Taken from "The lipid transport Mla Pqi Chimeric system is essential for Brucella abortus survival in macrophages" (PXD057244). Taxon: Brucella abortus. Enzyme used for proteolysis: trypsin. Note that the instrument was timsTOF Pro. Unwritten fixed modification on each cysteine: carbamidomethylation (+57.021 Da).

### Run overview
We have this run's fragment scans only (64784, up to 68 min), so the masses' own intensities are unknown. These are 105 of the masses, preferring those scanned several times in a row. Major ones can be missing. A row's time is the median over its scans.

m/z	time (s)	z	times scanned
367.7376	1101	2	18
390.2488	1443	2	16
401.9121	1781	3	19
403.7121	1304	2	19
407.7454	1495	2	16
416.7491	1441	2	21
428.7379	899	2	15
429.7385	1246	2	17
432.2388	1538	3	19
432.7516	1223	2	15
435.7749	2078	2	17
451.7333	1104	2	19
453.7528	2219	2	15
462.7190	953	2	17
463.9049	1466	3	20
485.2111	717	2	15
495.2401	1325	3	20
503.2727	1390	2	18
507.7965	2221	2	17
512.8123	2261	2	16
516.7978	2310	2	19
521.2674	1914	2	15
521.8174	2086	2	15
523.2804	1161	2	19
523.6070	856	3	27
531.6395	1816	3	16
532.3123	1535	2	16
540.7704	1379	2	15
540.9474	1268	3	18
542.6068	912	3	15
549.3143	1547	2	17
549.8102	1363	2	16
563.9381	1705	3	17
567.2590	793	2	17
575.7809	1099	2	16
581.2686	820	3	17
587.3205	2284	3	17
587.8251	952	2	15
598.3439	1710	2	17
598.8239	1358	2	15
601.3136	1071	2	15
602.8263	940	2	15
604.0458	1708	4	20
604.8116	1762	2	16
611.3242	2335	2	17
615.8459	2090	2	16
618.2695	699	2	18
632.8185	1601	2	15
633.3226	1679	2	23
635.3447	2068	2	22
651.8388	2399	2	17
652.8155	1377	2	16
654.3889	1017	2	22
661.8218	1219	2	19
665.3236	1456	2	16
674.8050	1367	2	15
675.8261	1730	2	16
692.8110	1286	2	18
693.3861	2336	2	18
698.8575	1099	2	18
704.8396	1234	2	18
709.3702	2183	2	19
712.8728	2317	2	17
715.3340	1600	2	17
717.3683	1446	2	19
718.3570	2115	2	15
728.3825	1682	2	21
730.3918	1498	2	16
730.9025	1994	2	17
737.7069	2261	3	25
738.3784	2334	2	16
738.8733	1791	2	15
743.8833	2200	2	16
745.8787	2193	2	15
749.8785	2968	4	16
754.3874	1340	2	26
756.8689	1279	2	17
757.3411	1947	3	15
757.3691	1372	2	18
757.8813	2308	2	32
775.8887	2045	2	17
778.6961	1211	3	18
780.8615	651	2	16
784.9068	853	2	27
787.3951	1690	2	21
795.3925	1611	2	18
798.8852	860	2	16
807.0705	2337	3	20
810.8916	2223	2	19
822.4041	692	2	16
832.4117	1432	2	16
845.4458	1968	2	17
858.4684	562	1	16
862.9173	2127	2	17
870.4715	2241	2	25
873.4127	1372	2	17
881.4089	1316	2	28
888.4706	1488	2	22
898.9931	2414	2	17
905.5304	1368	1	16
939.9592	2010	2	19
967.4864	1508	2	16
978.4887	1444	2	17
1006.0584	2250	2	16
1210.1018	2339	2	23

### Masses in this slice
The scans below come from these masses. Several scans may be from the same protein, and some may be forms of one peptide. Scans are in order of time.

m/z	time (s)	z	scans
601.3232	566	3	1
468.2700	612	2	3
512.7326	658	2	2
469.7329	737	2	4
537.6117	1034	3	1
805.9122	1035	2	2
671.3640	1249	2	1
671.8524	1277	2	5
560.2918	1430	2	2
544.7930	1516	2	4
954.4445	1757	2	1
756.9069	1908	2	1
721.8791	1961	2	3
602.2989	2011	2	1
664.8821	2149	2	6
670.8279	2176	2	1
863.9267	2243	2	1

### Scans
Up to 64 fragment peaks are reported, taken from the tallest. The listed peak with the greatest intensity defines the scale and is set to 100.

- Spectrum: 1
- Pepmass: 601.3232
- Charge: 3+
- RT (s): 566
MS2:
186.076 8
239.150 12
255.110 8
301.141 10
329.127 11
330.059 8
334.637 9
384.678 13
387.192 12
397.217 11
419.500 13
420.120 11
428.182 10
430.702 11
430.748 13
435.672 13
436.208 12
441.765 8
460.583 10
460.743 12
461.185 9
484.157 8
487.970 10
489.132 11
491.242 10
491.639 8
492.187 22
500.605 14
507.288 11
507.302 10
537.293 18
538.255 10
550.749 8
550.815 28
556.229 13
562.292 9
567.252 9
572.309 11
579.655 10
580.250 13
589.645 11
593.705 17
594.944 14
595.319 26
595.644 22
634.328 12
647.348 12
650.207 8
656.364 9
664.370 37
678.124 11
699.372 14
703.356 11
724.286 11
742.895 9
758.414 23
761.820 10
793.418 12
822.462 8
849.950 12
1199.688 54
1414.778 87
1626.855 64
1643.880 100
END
Putative IDs:
  SAQTSQVSAKPTTRPSR 90%
From: DUF2291 domain-containing protein (BruAb2_0370, Q578Y3)
Explained peaks: y9^2 507.302, y10^2 550.815, y16^3 572.309, precursor-H2O^3 595.319, precursor-NH3^3 595.644, y12^2 664.370, y13-NH3^2 699.372, y14^2 758.414, y11 1199.688, y13 1414.778, y15-NH3 1626.855, y15 1643.880

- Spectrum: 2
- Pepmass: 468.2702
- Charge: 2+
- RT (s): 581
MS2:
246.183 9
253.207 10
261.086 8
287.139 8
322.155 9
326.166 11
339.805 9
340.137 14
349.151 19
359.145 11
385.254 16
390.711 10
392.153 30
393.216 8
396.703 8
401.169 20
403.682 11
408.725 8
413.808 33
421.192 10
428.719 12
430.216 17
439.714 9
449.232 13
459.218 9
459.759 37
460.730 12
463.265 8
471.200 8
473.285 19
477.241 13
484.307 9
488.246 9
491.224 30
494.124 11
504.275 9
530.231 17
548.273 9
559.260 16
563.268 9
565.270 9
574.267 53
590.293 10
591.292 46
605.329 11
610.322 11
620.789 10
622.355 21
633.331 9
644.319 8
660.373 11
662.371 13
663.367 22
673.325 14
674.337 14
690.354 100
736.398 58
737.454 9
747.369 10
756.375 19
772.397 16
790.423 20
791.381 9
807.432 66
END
Putative IDs:
  KANYNVVK 99%
From: DUF2291 domain-containing protein (BruAb2_0370, Q578Y3)
Explained peaks: y2 246.183, b5-H2O^2 287.139, internal ANY 349.151, internal NYN 392.153, precursor-NH3^2 459.759, b4 477.241, internal NYNV 491.224, b5-NH3 574.267, b5 591.292, y5-NH3 605.329, y5 622.355, b6-NH3 673.325, b6 690.354, y6 736.398, b7-NH3 772.397, y7-NH3 790.423, y7 807.432

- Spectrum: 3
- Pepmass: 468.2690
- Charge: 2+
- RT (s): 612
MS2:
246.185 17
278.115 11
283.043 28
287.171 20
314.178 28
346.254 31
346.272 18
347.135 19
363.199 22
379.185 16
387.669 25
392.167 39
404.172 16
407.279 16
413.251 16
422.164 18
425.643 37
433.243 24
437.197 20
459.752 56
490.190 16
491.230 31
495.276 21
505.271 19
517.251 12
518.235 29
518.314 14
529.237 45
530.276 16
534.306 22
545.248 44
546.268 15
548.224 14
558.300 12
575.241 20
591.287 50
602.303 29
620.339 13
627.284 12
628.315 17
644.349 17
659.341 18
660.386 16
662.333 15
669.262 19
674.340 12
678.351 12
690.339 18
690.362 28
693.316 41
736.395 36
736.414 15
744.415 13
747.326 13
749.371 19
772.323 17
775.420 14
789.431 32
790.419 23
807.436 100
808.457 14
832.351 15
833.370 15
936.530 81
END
The same precursor as scan 2. The peaks in common include scan 2's b5, b6, y2, y6 and y7.
Putative IDs:
  KANYNVVK 99%
From: DUF2291 domain-containing protein (BruAb2_0370, Q578Y3)
Explained peaks: y2 246.185, b3 314.178, precursor-NH3^2 459.752, b5 591.287, b6 690.362, y6 736.395, b7 789.431, y7-NH3 790.419, y7 807.436

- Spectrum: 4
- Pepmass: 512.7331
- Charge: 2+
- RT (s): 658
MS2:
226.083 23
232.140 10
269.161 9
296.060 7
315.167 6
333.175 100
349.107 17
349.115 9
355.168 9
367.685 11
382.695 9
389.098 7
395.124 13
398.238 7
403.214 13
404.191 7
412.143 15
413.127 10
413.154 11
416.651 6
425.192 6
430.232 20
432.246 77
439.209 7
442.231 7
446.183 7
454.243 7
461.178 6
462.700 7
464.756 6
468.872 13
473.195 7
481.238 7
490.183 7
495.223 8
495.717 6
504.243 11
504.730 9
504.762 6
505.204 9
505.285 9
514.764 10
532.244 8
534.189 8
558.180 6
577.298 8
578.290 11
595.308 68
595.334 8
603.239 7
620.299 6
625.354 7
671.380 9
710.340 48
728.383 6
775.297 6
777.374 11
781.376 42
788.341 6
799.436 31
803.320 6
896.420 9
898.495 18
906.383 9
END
Putative IDs:
  ENADYVGEK 99%
From: DUF1178 family protein (BruAb1_1853, Q57B18)
Explained peaks: b2-H2O 226.083, y3-H2O 315.167, y3 333.175, b4-H2O 412.143, b4-NH3 413.127, y4 432.246, y8-H2O^2 439.209, y5-H2O 577.298, y5-NH3 578.290, y5 595.308, y6 710.340, y7 781.376

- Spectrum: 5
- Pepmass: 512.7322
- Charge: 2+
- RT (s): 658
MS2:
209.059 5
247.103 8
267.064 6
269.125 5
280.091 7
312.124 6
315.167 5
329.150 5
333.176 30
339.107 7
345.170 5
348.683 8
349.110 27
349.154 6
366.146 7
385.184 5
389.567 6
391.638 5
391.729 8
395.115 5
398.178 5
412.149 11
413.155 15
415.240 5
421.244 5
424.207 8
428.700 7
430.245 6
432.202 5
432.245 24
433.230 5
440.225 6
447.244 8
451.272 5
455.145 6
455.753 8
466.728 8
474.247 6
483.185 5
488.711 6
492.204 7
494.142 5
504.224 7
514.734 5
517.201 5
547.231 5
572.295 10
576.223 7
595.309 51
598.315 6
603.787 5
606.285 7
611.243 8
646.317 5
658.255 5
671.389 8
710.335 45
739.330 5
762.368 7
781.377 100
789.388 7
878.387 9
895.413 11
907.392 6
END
Same precursor as scan 4 and at about the same time. Shared peaks include that scan's y3, y4, y5, y6 and y7.
Putative IDs:
  ENADYVGEK 99%
From: DUF1178 family protein (BruAb1_1853, Q57B18)
Explained peaks: y3-H2O 315.167, y3 333.176, b4-H2O 412.149, y4 432.245, precursor-NH3^2 504.224, y5 595.309, y6 710.335, y7 781.377, y8-NH3 878.387, y8 895.413

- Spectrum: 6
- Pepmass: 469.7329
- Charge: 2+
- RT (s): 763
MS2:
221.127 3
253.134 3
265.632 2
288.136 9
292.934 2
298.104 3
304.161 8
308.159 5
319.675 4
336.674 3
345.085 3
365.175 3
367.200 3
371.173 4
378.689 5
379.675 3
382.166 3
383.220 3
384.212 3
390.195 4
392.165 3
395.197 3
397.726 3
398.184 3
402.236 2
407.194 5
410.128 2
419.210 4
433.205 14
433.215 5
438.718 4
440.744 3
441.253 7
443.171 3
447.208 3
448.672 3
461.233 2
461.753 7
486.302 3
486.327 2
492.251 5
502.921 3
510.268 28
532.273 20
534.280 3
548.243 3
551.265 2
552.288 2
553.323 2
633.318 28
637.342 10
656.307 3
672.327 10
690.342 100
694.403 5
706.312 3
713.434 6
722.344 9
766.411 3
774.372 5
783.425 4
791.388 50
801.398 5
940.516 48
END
Putative IDs:
  FTGTVEER 99%
From: DUF2291 domain-containing protein (BruAb2_0370, Q578Y3)
Explained peaks: a2 221.127, b3-H2O 288.136, y2 304.161, y5-H2O^2 308.159, b4 407.194, y3 433.205, y4 532.273, y5 633.318, y6-H2O 672.327, y6 690.342, y7 791.388

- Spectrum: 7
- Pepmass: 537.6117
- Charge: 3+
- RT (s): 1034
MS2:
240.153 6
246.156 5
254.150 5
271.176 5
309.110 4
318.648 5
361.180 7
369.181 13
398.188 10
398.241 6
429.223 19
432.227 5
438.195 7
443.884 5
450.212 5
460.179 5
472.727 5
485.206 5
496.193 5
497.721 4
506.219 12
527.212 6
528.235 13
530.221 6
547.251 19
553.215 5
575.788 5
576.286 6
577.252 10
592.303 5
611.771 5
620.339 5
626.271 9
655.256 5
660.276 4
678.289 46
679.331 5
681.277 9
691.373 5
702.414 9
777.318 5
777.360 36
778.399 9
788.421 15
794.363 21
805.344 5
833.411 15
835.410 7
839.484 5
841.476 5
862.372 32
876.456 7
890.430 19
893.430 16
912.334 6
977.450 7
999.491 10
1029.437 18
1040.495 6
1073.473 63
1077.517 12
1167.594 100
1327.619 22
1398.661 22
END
Putative IDs:
  LVACPACHSQIVQK 90%
From: DUF1178 family protein (BruAb1_1853, Q57B18)
Explained peaks: internal PACHS 553.215, y10-NH3^2 575.788, y10-NH3^2 M+1 576.286, internal PACHSQ 681.277, y6 702.414, y7 839.484, y8 999.491, y10 1167.594, y11 1327.619, y12 1398.661
Likely co-fragmented peptide: GQLVMDQER (2+, m/z 538.26): b4 398.241, y4 547.251, y5 678.289, y6 777.360

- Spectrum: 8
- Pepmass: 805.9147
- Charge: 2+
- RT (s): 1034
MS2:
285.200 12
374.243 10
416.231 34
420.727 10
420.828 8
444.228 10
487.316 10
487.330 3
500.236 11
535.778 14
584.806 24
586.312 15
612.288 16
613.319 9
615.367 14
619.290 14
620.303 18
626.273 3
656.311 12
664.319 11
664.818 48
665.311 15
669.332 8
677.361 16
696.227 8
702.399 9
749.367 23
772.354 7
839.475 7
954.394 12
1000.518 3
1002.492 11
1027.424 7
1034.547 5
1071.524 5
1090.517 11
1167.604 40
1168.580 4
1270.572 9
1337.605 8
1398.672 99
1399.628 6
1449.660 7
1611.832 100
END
The same neutral mass as scan 7, at another charge and at about the same time. Recurring here: scan 7's y7, y10 and y12.
Putative IDs:
  LVACPACHSQIVQK 99%
From: DUF1178 family protein (BruAb1_1853, Q57B18)
Explained peaks: y3 374.243, b4 444.228, y4 487.330, y9^2 535.778, b11^2 619.290, y11^2 664.319, y13^2 749.367, b7 772.354, y7 839.475, y10 1167.604, y12 1398.672

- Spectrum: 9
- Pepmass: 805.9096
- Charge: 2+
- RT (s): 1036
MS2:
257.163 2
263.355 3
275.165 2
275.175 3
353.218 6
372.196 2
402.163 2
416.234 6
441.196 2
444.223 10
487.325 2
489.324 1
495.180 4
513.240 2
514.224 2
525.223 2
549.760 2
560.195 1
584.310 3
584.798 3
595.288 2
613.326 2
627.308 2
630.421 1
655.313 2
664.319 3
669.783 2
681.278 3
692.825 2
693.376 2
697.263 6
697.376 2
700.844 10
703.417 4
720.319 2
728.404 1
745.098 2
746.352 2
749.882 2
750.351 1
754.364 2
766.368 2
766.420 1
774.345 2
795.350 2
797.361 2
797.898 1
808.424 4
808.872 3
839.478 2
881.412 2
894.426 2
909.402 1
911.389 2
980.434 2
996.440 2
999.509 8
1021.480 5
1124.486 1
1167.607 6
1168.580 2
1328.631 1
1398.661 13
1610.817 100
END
The same neutral mass as scan 7, at another charge and at about the same time. Shared peaks include that scan's y7, y8, y10 and y12.
Putative IDs:
  LVACPACHSQIVQK 99%
From: DUF1178 family protein (BruAb1_1853, Q57B18)
Explained peaks: y2-H2O 257.163, y2 275.175, a4 416.234, b4 444.223, y4 487.325, y10^2 584.310, y11-H2O^2 655.313, y11^2 664.319, internal PACHSQ 681.278, y7 839.478, a8 881.412, b8 909.402, b9 996.440, y8 999.509, b10 1124.486, y10 1167.607, y12 1398.661, precursor 1610.817

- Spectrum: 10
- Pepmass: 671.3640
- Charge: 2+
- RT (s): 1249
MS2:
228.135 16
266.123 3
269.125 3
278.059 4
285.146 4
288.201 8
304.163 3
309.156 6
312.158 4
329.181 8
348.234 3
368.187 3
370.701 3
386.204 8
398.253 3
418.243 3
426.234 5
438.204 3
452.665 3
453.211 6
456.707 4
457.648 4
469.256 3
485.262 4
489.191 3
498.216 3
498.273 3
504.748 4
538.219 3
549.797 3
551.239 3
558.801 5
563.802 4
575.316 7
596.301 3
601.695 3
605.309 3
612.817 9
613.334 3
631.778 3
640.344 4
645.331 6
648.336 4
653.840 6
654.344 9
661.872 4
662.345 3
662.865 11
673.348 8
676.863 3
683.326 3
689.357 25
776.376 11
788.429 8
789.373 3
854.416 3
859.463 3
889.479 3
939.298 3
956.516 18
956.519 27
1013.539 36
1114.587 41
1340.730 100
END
Putative IDs:
  VQTGPAVNGTELR 99%
From: DUF2291 domain-containing protein (BruAb2_0370, Q578Y3)
Explained peaks: b2 228.135, y2 288.201, b3-NH3 312.158, b3 329.181, b4 386.204, y10-H2O^2 498.273, y5 575.316, y12-H2O^2 612.817, y6 689.357, y7 788.429, y8 859.463, y9 956.516, y10 1013.539, y11 1114.587

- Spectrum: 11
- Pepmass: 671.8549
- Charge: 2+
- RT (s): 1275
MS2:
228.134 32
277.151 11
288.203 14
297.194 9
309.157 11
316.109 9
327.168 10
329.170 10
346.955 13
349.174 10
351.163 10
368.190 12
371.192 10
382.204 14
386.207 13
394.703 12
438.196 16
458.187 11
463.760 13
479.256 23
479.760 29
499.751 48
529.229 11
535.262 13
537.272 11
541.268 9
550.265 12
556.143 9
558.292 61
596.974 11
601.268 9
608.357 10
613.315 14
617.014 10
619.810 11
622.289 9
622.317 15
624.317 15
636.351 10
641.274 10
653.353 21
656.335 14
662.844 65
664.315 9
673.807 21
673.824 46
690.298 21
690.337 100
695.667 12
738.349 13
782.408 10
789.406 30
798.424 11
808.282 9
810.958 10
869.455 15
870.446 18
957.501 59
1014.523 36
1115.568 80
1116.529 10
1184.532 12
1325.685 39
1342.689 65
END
Compared with scan 10, this peptide measures about 0.98 Da heavier. The peaks in common include that scan's b2, b4 and y2. Shifted by that mass: that scan's y6 to 690.337, y7 to 789.406, y9 to 957.501, y10 to 1014.523, y11 to 1115.568.
Putative IDs:
  VQTGPAVN(deam)GTELR 90%
From: DUF2291 domain-containing protein (BruAb2_0370, Q578Y3)
Explained peaks: b2 228.134, y2 288.203, internal TGPA 327.168, b4-H2O 368.190, b4 386.207, y9^2 479.256, b6-NH3 537.272, y11^2 558.292, y12-H2O^2 613.315, y12^2 622.317, b7 653.353, precursor-H2O^2 662.844, y6 690.337, y7 789.406, y9 957.501, y10 1014.523, y11 1115.568, precursor 1342.689

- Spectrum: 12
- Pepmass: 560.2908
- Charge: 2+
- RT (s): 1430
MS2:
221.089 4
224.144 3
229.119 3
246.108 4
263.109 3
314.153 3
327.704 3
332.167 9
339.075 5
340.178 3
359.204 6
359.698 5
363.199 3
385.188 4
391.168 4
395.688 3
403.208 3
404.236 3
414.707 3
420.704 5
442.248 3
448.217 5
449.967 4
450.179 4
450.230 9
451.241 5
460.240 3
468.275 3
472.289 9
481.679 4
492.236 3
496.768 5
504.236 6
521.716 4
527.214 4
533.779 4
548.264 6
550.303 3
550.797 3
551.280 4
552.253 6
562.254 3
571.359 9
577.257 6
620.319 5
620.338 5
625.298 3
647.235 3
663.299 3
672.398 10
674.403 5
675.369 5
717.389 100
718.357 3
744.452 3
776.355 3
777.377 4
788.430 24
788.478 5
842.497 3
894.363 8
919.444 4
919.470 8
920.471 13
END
Putative IDs:
  SLMAPAVSTSR 90%
From: DUF1178 family protein (BruAb1_1853, Q57B18)
Explained peaks: b3-H2O 314.153, b3 332.167, y7^2 359.204, y3 363.199, b4-H2O 385.188, b4 403.208, y4 450.230, y9^2 460.240, precursor-H2O^2 551.280, y6 620.338, y7 717.389, y8 788.430, y9 919.470

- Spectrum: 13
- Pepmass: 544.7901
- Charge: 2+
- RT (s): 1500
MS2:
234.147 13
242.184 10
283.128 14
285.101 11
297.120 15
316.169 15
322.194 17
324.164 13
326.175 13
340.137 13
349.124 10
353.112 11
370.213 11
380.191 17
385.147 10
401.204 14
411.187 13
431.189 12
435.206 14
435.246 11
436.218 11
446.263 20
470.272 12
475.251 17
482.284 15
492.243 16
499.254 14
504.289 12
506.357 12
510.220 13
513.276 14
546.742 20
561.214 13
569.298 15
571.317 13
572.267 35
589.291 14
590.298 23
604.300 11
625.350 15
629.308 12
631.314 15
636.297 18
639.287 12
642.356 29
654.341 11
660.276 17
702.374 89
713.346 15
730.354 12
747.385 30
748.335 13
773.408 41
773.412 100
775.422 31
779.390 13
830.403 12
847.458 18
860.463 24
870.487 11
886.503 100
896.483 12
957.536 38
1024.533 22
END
Putative IDs:
  MAIALNEAQK 99%
From: DUF1178 family protein (BruAb1_1853, Q57B18)
Explained peaks: b3 316.169, y8-NH3^2 435.246, y9-H2O^2 470.272, y4 475.251, b5-H2O 482.284, y5-NH3 572.267, y5 589.291, y6 702.374, y7 773.412, y8 886.503, y9 957.536

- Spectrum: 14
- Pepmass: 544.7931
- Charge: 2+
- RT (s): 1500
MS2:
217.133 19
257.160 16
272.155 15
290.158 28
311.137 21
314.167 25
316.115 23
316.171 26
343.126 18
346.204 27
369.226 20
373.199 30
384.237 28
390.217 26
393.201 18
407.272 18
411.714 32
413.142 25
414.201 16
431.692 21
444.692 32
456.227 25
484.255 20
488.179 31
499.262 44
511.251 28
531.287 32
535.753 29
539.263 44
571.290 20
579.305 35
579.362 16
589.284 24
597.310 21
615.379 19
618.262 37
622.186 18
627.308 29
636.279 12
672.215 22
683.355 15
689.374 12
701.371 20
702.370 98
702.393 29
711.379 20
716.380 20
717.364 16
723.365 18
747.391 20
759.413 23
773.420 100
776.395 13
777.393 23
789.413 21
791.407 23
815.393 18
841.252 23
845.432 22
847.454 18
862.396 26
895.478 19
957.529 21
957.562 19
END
The same precursor as scan 13 and at about the same time. The peaks in common include scan 13's b3, y5, y6, y7 and y9.
Putative IDs:
  MAIALNEAQK 99%
From: DUF1178 family protein (BruAb1_1853, Q57B18)
Explained peaks: y2-H2O 257.160, b3 316.171, y3 346.204, y5-H2O 571.290, y5 589.284, b6-NH3 597.310, y6 702.370, y7 773.420, y9 957.529

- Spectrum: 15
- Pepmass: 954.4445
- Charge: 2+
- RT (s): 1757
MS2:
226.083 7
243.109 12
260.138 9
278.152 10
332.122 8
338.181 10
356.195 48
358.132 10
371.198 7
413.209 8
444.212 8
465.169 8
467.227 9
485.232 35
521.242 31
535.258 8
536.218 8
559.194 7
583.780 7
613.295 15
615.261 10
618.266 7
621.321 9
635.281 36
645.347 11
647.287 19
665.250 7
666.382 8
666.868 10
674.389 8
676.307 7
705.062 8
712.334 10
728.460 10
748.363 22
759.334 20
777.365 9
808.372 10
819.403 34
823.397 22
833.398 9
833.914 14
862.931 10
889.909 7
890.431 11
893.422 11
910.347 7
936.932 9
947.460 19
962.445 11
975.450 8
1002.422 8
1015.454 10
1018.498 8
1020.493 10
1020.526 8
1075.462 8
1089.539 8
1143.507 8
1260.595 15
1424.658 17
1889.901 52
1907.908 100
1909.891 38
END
Putative IDs:
  NQIEYQNAGAALNNEMK 90%
From: DUF2291 domain-containing protein (BruAb2_0370, Q578Y3)
Explained peaks: b2-NH3 226.083, b2 243.109, y2 278.152, b3-H2O 338.181, b3 356.195, b4-H2O 467.227, b4 485.232, y4 521.242, y5 635.281, y13^2 712.334, y6 748.363, b6-NH3 759.334, y7 819.403, y15^2 833.398, y8 890.431, y9 947.460, y10 1018.498, b11-NH3 1143.507, y12 1260.595

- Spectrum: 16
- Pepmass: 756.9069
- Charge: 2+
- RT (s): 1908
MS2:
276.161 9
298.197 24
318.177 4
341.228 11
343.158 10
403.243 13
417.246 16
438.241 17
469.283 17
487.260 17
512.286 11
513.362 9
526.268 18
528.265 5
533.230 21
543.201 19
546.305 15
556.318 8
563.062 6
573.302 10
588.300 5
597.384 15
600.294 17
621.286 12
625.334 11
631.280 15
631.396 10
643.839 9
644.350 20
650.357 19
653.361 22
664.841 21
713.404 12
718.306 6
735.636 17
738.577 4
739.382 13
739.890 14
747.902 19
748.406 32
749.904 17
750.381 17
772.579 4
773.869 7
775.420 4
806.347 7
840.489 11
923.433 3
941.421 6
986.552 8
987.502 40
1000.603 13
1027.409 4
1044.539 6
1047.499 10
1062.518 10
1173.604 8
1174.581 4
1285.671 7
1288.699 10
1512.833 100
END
Putative IDs:
  QVLQGVDVENLNGK 90%
From: DUF2291 domain-containing protein (BruAb2_0370, Q578Y3)
Explained peaks: y3 318.177, b4 469.283, precursor-H2O^2 747.902, precursor-H2O^2 M+1 748.406, y9 987.502, y10 1044.539, y12 1285.671

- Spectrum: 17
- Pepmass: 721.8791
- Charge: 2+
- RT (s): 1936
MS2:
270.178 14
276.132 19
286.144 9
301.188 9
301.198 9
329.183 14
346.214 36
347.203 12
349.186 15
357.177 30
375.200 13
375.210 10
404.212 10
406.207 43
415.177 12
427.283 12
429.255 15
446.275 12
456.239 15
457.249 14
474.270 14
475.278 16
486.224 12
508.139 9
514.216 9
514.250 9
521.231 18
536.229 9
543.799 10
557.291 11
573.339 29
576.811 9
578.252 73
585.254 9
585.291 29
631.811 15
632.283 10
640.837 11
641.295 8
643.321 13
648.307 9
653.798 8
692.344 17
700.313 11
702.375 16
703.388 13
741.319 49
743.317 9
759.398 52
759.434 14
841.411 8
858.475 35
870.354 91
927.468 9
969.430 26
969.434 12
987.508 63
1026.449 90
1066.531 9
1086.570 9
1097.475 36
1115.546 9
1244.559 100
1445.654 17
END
Putative IDs:
  AVDAVEVGNALAADK 99%
From: DUF2291 domain-containing protein (BruAb2_0370, Q578Y3)
Explained peaks: b3 286.144, a4 329.183, b4 357.177, y4 404.212, b5 456.239, y11^2 543.799, a6 557.291, b6 585.291, y7 702.375, y8 759.398, y9 858.475, y10 987.508, y11 1086.570

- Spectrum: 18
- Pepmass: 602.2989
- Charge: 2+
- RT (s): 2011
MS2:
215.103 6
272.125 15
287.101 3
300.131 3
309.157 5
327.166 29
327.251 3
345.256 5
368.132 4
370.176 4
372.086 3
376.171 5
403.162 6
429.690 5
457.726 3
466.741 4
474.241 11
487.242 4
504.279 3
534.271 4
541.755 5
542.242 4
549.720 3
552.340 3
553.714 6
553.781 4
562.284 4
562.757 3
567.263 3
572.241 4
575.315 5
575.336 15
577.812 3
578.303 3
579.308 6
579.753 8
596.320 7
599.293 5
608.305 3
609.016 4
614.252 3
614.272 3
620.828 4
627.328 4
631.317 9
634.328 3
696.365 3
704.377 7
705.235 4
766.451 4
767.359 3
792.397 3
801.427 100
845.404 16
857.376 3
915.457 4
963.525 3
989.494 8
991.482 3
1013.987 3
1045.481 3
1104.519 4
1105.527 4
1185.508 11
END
Putative IDs:
  VDGMPEGMVIR 99%
From: DUF2291 domain-containing protein (BruAb2_0370, Q578Y3)
Explained peaks: b2 215.103, b3 272.125, b4 403.162, y8^2 466.741, y5 575.336, y6 704.377, y7 801.427, y9 989.494, y10 1104.519, y10 M+1 1105.527

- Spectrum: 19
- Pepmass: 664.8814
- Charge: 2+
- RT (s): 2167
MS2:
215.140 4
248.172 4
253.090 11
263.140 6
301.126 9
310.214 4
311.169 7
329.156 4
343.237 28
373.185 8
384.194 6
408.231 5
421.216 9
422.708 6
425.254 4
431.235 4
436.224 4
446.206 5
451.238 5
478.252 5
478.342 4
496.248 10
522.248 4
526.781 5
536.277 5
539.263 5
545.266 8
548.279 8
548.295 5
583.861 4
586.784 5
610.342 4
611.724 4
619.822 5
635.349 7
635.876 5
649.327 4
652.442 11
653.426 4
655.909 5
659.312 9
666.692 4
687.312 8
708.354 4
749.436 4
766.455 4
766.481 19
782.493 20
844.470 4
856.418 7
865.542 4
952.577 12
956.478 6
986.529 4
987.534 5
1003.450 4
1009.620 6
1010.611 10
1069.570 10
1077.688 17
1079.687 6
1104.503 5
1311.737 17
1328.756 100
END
Putative IDs:
  YGVGSVNPVIPVK 99%
From: DUF2291 domain-containing protein (BruAb2_0370, Q578Y3)
Explained peaks: internal PVI 310.214, internal VNP 311.169, y3 343.237, b5-H2O 446.206, b6-H2O 545.266, y6 652.442, b7-H2O 659.312, y7 766.481, b9-NH3 856.418, y8 865.542, y9 952.577, b10 986.529, y10 1009.620, precursor 1328.756

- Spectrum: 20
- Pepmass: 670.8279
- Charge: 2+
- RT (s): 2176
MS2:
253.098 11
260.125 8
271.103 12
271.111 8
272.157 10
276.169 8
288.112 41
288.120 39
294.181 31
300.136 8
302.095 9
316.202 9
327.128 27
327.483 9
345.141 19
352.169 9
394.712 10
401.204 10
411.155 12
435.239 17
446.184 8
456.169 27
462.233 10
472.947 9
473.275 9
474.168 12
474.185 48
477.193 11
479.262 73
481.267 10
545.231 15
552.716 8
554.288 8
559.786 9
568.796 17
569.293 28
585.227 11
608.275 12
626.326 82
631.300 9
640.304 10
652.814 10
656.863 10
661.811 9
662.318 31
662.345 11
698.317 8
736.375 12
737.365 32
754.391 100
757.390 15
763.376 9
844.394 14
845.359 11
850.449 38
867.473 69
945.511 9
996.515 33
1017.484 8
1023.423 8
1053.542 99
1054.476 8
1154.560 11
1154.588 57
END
Putative IDs:
  DATGEIQFGQFK 99%
From: DUF2291 domain-containing protein (BruAb2_0370, Q578Y3)
Explained peaks: a3 260.125, y2-H2O 276.169, b3 288.120, y2 294.181, b4-H2O 327.128, b4 345.141, internal TGEI 401.204, b5-H2O 456.169, y4-NH3 462.233, b5 474.185, y4 479.262, y10-H2O^2 568.796, y5 626.326, precursor-NH3^2 662.318, y6-NH3 737.365, y6 754.391, b8-H2O 844.394, y7-NH3 850.449, y7 867.473, y8 996.515, y9 1053.542, y10 1154.588

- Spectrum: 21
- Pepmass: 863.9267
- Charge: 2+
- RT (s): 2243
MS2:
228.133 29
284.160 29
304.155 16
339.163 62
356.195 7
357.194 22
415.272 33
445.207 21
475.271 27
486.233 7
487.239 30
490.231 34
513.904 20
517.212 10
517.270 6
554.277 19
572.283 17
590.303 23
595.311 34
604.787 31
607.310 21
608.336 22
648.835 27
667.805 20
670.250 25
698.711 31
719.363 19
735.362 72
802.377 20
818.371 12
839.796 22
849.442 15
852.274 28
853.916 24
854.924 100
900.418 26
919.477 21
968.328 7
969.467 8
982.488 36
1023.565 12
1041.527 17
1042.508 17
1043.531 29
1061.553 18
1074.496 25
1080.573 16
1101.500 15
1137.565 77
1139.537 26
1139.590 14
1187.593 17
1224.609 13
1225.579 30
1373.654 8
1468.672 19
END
Putative IDs:
  QQVFSPAAYGASEFPK 90%
From: DUF2291 domain-containing protein (BruAb2_0370, Q578Y3)
Explained peaks: b3-NH3 339.163, b3 356.195, b4-NH3 486.233, b5-H2O 572.283, b5 590.303, y5 607.310, y7 735.362, precursor-H2O^2 854.924, y9 969.467, y11 1137.565, y12 1224.609

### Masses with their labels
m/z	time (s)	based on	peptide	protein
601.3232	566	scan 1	SAQTSQVSAKPTTRPSR	DUF2291 domain-containing protein (Q578Y3)
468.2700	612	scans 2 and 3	KANYNVVK	DUF2291 domain-containing protein (Q578Y3)
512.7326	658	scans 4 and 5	ENADYVGEK	DUF1178 family protein (Q57B18)
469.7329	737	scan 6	FTGTVEER	DUF2291 domain-containing protein (Q578Y3)
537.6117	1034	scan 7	LVACPACHSQIVQK	DUF1178 family protein (Q57B18)
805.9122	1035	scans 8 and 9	LVACPACHSQIVQK	DUF1178 family protein (Q57B18)
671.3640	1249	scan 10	VQTGPAVNGTELR	DUF2291 domain-containing protein (Q578Y3)
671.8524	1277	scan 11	VQTGPAVN(deam)GTELR	DUF2291 domain-containing protein (Q578Y3)
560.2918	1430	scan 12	SLMAPAVSTSR	DUF1178 family protein (Q57B18)
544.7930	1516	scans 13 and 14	MAIALNEAQK	DUF1178 family protein (Q57B18)
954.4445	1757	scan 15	NQIEYQNAGAALNNEMK	DUF2291 domain-containing protein (Q578Y3)
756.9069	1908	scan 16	QVLQGVDVENLNGK	DUF2291 domain-containing protein (Q578Y3)
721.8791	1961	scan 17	AVDAVEVGNALAADK	DUF2291 domain-containing protein (Q578Y3)
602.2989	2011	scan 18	VDGMPEGMVIR	DUF2291 domain-containing protein (Q578Y3)
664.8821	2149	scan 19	YGVGSVNPVIPVK	DUF2291 domain-containing protein (Q578Y3)
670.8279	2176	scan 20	DATGEIQFGQFK	DUF2291 domain-containing protein (Q578Y3)
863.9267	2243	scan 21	QQVFSPAAYGASEFPK	DUF2291 domain-containing protein (Q578Y3)

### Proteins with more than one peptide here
- Scans 1, 2, 3, 6, 10, 11, 15, 16, 17, 18, 19, 20 and 21: 11 peptides of DUF2291 domain-containing protein (BruAb2_0370, Q578Y3). These scans cover residues 2-18, 51-66, 75-89, 96-177 and 179-192 of its 218 residues.
- Scans 4, 5, 7, 8, 9, 12, 13 and 14: 4 peptides of DUF1178 family protein (BruAb1_1853, Q57B18). These scans cover residues 32-56, 61-70 and 85-93 of its 141 residues.